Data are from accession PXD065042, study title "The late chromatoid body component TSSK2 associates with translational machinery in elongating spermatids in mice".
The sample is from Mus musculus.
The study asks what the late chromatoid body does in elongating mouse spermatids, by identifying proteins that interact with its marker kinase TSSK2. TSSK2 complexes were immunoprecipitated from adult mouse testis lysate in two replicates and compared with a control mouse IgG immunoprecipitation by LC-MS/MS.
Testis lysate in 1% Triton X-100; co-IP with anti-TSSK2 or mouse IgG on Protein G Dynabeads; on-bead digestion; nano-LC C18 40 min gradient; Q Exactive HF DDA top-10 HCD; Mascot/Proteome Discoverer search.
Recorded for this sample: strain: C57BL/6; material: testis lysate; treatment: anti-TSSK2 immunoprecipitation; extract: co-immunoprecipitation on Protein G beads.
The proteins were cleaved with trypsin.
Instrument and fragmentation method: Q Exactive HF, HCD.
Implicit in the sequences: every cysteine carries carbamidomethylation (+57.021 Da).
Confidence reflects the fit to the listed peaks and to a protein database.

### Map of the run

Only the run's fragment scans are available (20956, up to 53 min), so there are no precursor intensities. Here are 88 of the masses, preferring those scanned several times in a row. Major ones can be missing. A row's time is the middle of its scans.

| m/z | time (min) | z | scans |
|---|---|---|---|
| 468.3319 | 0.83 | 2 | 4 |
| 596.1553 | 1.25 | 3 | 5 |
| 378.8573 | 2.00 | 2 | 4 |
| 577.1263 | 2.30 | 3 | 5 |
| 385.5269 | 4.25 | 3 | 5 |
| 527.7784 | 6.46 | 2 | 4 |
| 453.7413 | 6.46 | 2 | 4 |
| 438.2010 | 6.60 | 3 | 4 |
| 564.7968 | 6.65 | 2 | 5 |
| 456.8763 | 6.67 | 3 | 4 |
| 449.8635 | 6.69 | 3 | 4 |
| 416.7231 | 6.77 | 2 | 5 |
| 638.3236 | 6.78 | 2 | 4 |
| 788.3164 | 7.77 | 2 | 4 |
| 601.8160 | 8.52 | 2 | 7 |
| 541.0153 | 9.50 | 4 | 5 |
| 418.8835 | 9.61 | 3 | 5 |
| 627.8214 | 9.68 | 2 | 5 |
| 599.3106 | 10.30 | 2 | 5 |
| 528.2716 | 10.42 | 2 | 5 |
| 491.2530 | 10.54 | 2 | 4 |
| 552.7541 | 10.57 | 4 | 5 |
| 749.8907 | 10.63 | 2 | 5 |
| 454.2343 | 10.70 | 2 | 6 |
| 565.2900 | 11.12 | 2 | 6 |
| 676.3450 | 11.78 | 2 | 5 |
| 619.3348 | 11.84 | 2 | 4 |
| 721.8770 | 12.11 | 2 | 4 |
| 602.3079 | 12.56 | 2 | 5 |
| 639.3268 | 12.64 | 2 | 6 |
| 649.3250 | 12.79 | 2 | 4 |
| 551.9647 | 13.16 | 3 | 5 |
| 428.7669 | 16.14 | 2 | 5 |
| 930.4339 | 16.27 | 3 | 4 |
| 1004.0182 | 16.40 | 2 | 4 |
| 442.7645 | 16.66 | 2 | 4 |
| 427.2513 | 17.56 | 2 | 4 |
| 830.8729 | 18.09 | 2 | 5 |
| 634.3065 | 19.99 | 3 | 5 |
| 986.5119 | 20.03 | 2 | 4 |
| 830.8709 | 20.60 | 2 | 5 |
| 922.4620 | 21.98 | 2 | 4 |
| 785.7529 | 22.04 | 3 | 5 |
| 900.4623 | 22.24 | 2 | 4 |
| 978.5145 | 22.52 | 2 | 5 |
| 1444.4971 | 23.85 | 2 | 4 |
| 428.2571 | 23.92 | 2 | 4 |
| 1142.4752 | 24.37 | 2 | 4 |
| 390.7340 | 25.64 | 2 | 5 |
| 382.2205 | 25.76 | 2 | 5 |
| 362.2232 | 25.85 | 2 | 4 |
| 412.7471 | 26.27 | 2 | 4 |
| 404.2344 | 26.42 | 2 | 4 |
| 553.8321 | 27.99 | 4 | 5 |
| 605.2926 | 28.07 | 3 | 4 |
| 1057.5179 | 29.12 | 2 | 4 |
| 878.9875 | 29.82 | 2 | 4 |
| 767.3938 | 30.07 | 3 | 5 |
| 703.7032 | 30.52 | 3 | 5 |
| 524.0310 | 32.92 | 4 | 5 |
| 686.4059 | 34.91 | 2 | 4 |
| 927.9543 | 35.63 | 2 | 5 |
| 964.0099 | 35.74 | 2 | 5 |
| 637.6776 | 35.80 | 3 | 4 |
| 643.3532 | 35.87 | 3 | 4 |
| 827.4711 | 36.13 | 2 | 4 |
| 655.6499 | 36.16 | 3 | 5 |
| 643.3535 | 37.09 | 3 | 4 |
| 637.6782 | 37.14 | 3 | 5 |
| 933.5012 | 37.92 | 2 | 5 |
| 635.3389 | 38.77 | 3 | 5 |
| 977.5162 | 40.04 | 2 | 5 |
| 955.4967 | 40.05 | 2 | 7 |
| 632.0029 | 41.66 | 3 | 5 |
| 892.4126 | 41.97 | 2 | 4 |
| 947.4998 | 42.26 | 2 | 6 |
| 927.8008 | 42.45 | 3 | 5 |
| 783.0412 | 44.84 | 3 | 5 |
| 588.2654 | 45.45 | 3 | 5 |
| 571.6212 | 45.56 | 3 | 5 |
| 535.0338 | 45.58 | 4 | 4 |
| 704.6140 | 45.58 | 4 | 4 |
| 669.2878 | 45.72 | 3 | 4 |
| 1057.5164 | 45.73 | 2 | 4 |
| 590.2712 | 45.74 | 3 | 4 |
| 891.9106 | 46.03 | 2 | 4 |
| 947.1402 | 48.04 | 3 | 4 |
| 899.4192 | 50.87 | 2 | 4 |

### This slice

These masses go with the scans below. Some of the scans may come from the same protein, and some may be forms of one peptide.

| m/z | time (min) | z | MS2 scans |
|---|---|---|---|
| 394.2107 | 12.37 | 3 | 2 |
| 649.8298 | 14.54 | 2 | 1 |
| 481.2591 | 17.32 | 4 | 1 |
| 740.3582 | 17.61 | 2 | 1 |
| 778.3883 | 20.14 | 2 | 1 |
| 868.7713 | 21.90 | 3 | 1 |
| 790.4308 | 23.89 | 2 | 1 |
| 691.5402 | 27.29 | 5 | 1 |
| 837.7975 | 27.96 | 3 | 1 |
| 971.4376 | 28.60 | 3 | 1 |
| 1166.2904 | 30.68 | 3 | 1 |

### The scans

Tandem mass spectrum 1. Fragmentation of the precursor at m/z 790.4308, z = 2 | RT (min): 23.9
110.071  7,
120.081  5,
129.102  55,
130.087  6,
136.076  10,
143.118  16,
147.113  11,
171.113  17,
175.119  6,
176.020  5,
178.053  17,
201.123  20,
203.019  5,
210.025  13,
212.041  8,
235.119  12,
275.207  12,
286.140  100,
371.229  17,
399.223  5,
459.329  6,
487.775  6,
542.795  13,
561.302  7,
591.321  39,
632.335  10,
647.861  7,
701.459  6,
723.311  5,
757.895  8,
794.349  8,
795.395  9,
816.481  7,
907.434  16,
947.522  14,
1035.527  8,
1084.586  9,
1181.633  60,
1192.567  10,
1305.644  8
Sequences that fit: {"AVDIPHMDIEALKK": "secure, 99%"}
From: Large ribosomal subunit protein uL1 (Rpl10a, P53026)
Annotated peaks: 110.07 [H immonium] | 129.10 [y1-H2O] | 130.09 [y1-NH3] | 143.12 [a2] | 147.11 [y1] | 171.11 [b2] | 235.12 [int. PH] | 275.21 [y2] | 286.14 [b3] | 371.23 [a4] | 399.22 [b4] | 459.33 [y4] | 542.80 [y9++] | 591.32 [y10++] | 647.86 [y11++] | 701.46 [y6] | 723.31 [int. PHMDIE] | 816.48 [y7] | 947.52 [y8] | 1084.59 [y9] | 1181.63 [y10] | 1192.57 [b11] | 1305.64 [b12]

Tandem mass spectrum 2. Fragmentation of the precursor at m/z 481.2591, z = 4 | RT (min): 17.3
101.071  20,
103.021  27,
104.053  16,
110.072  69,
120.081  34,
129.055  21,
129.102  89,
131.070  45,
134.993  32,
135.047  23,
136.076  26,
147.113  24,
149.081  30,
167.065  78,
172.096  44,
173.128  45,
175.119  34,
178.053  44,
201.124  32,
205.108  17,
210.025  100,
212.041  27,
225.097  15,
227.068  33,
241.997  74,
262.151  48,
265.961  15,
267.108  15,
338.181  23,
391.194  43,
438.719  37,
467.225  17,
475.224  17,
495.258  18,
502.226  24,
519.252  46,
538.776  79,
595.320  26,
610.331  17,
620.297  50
Sequences that fit: {"SIHEIPRQDILTQESR": "secure, 99%"}
From: Nuclear receptor corepressor 1 (Ncor1, Q60974)
Annotated peaks: 101.07 [Q immonium] | 110.07 [H immonium] | 173.13 [a2] | 175.12 [y1] | 201.12 [b2] | 262.15 [y2] | 338.18 [b3] | 391.19 [y3] | 467.23 [b4] | 502.23 [y4-NH3] | 519.25 [y4] | 538.78 [b9++] | 595.32 [b10++] | 610.33 [int. PRQDI] | 620.30 [y5]

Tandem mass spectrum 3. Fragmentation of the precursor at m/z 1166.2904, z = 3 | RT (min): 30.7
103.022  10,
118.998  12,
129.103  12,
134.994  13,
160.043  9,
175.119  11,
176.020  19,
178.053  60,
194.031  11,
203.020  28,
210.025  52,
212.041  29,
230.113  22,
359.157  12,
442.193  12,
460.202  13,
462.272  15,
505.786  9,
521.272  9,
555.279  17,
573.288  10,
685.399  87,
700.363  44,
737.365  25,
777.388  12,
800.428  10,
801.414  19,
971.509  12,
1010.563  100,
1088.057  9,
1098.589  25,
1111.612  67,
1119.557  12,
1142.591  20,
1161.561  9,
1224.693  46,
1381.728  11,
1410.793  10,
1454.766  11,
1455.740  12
Sequences that fit: {"TQETILQQRPSVFQGTNGTSVITPLDPTAQLR": "probable, 90%"}
From: Nuclear receptor corepressor 1 (Ncor1, Q60974)
Annotated peaks: 175.12 [y1] | 230.11 [b2] | 359.16 [b3] | 442.19 [b4-H2O] | 460.20 [b4] | 505.79 [y9++] | 555.28 [b5-H2O] | 573.29 [b5] | 685.40 [y6] | 800.43 [y7] | 1010.56 [y9] | 1098.59 [b9] | 1111.61 [y10] | 1142.59 [y22-H2O++] | 1224.69 [y11] | 1410.79 [y13]

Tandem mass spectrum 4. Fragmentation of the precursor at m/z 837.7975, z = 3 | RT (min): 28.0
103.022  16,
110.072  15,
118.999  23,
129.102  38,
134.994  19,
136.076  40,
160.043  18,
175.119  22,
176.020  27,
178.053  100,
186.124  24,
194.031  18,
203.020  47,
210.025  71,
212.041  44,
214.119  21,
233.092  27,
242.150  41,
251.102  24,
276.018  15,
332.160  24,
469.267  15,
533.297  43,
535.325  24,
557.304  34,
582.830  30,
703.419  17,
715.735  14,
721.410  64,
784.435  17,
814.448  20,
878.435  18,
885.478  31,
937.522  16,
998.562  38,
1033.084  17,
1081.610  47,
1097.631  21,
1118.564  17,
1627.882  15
Sequences that fit: {"YSVPPVLQPAPHQVITNLPEGVR": "probable, 90%"}
From: a variant or close relative of Nuclear receptor corepressor 1 (Ncor1, Q60974)
Annotated peaks: 110.07 [H immonium] | 136.08 [Y immonium] | 175.12 [y1] | 233.09 [b2-H2O] | 251.10 [b2] | 332.16 [b3-H2O] | 535.33 [int. PPVLQ] | 557.30 [y5] | 721.41 [y20+++] | 784.44 [y7] | 814.45 [y15++] | 885.48 [y8] | 998.56 [y9] | 1033.08 [y19++] | 1081.61 [y20++] | 1097.63 [y10] | 1627.88 [y15]

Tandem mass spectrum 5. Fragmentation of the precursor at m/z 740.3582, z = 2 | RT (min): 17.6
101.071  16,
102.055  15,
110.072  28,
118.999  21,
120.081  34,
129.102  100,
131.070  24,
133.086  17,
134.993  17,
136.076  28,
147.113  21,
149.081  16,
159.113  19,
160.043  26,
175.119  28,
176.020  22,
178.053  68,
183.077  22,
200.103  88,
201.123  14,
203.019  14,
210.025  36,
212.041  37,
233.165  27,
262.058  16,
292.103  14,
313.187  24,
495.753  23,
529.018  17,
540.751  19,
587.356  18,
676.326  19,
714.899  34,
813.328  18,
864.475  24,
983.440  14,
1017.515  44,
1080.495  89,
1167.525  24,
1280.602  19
Sequences that fit: {"AQLSPGLYDDSSAR": "probable, 90%"}
From: Nuclear receptor corepressor 1 (Ncor1, Q60974)
Annotated peaks: 101.07 [Q immonium] | 136.08 [Y immonium] | 175.12 [y1] | 183.08 [b2-NH3] | 200.10 [b2] | 313.19 [b3] | 540.75 [y10++] | 983.44 [y9] | 1080.50 [y10] | 1167.53 [y11] | 1280.60 [y12]

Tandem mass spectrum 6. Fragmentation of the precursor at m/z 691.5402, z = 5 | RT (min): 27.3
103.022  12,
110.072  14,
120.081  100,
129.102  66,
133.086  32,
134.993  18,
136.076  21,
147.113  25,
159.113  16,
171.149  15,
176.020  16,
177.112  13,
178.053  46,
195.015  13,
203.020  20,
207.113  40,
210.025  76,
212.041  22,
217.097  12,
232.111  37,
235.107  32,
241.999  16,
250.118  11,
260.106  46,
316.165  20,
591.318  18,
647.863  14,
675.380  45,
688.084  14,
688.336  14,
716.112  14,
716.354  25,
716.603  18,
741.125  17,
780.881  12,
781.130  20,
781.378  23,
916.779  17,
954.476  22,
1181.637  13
Compared with scan 1, this peptide measures about 1873.82 Da heavier. Recurring here: scan 1's y1, y10, y10++ and y11++.
Sequences that fit: {"FSVCVLGDQQHCDEAKAVDIPHMDIEALKK": "uncertain, 60%"}
From: a variant or close relative of Large ribosomal subunit protein uL1 (Rpl10a, P53026), if the peptide is right
Annotated peaks: 110.07 [H immonium] | 120.08 [F immonium] | 129.10 [y1-H2O] | 147.11 [y1] | 207.11 [a2] | 217.10 [b2-H2O] | 235.11 [b2] | 316.17 [b3-H2O] | 591.32 [y10++] | 647.86 [y11++] | 916.78 [y24+++] | 954.48 [y25+++] | 1181.64 [y10]

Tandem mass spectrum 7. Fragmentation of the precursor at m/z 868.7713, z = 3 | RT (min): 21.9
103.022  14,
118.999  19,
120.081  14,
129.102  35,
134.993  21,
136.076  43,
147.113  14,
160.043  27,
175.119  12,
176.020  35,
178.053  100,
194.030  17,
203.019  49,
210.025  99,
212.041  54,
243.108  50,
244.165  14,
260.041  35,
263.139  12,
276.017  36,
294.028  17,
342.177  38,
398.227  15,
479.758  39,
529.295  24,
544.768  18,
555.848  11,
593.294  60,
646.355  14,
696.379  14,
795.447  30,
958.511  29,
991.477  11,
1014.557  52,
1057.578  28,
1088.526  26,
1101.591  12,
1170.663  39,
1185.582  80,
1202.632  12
Sequences that fit: {"NQVPSQPSTSTFQTSPSALSSTPVR": "probable, 90%"}
From: a variant or close relative of Nuclear receptor corepressor 1 (Ncor1, Q60974)
Annotated peaks: 120.08 [F immonium] | 175.12 [y1] | 243.11 [b2] | 342.18 [b3] | 646.36 [y6] | 1014.56 [y10] | 1101.59 [y11] | 1202.63 [y12]

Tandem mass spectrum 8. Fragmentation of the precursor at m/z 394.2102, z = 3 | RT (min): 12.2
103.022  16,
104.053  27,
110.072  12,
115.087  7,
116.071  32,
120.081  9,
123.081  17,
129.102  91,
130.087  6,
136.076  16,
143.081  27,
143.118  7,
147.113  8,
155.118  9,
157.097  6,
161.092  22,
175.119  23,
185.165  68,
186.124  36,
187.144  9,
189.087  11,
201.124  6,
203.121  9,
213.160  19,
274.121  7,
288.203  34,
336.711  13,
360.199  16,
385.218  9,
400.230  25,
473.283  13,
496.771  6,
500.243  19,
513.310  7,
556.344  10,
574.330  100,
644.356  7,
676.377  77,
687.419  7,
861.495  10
Sequences that fit: {"STMGKPQRLY": "probable, 90%"}
From: Large ribosomal subunit protein uL1 (Rpl10a, P53026)
Annotated peaks: 104.05 [M immonium] | 136.08 [Y immonium] | 161.09 [a2] | 189.09 [b2] | 496.77 [y8++] | 676.38 [y5] | 861.50 [y7]

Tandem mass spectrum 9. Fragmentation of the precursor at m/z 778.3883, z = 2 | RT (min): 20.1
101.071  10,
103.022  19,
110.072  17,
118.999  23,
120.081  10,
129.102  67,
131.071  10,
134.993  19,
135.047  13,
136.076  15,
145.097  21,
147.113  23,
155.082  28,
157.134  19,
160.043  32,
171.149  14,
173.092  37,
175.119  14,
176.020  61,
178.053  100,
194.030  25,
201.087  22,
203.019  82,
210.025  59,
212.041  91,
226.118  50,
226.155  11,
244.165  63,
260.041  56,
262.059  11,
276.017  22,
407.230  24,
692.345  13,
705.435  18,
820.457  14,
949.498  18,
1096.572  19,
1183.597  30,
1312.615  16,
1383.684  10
Sequences that fit: {"ATAESFEDGLKYPK": "secure, 99%"}
From: Nuclear receptor corepressor 1 (Ncor1, Q60974)
Annotated peaks: 120.08 [F immonium] | 129.10 [y1-H2O] | 136.08 [Y immonium] | 145.10 [a2] | 147.11 [y1] | 155.08 [b2-H2O] | 173.09 [b2] | 226.12 [b3-H2O] | 226.16 [y2-H2O] | 244.17 [y2] | 407.23 [y3] | 692.35 [y12++] | 705.44 [y6] | 820.46 [y7] | 949.50 [y8] | 1096.57 [y9] | 1183.60 [y10] | 1312.62 [b12] | 1383.68 [y12]

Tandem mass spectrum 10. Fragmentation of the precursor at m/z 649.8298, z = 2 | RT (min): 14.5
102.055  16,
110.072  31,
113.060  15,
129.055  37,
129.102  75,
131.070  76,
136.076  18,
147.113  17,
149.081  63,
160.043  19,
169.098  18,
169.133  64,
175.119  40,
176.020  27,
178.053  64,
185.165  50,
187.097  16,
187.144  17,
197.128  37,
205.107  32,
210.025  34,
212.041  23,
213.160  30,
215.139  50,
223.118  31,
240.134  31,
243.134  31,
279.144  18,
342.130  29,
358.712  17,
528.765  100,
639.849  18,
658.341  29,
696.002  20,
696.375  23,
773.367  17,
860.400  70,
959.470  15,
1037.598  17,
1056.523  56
Sequences that fit: {"LEPVSDAHFQR": "secure, 99%"}
From: a variant or close relative of Nuclear receptor corepressor 1 (Ncor1, Q60974)
Annotated peaks: 102.06 [E immonium] | 110.07 [H immonium] | 175.12 [y1] | 215.14 [a2] | 243.13 [b2] | 528.77 [y9++] | 658.34 [y5] | 773.37 [y6] | 860.40 [y7] | 959.47 [y8] | 1056.52 [y9]

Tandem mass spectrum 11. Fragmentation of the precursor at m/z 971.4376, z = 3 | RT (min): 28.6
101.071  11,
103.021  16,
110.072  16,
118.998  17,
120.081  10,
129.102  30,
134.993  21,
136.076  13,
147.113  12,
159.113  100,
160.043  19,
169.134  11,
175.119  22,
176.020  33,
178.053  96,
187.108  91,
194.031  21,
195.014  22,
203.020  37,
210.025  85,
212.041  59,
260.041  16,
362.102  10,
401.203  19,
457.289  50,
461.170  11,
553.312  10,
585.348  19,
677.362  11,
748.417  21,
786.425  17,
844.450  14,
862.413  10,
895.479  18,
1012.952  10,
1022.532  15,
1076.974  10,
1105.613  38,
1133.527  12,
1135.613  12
Sequences that fit: {"SVVDMDLEDTDDGDDNAPLFYQPGKR": "probable, 90%"}
From: E3 ubiquitin-protein ligase UBR5 (Ubr5, Q80TP3)
Annotated peaks: 101.07 [Q immonium] | 120.08 [F immonium] | 136.08 [Y immonium] | 159.11 [a2] | 175.12 [y1] | 187.11 [b2] | 362.10 [int. DMD] | 401.20 [b4] | 457.29 [y4] | 461.17 [int. VDMD] | 553.31 [y9++] | 585.35 [y5] | 748.42 [y6] | 895.48 [y7] | 1076.97 [y19++] | 1105.61 [y9] | 1133.53 [y20++]

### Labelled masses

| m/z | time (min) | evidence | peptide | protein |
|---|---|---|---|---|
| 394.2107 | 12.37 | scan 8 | STMGKPQRLY | Rpl10a |
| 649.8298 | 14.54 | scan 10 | LEPVSDAHFQR | a variant or close relative of Ncor1 |
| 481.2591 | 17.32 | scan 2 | SIHEIPRQDILTQESR | Ncor1 |
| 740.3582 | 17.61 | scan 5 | AQLSPGLYDDSSAR | Ncor1 |
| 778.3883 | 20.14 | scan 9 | ATAESFEDGLKYPK | Ncor1 |
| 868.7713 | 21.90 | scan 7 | NQVPSQPSTSTFQTSPSALSSTPVR | a variant or close relative of Ncor1 |
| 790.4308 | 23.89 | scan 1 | AVDIPHMDIEALKK | Rpl10a |
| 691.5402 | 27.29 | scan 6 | FSVCVLGDQQHCDEAKAVDIPHMDIEALKK (uncertain) | a variant or close relative of Rpl10a, if the peptide is right |
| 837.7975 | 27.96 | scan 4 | YSVPPVLQPAPHQVITNLPEGVR | a variant or close relative of Ncor1 |
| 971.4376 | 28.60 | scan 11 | SVVDMDLEDTDDGDDNAPLFYQPGKR | Ubr5 |
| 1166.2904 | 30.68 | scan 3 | TQETILQQRPSVFQGTNGTSVITPLDPTAQLR | Ncor1 |

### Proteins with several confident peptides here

- Scans 1 and 8: 2 peptides of Large ribosomal subunit protein uL1 (Rpl10a, P53026). These scans cover residues 79-92 and 208-217 of its 217 residues. Scan 6 may belong here too.
- Scans 2, 3, 4, 5, 7, 9 and 10: 7 peptides of Nuclear receptor corepressor 1 (Ncor1, Q60974) or of its close relatives.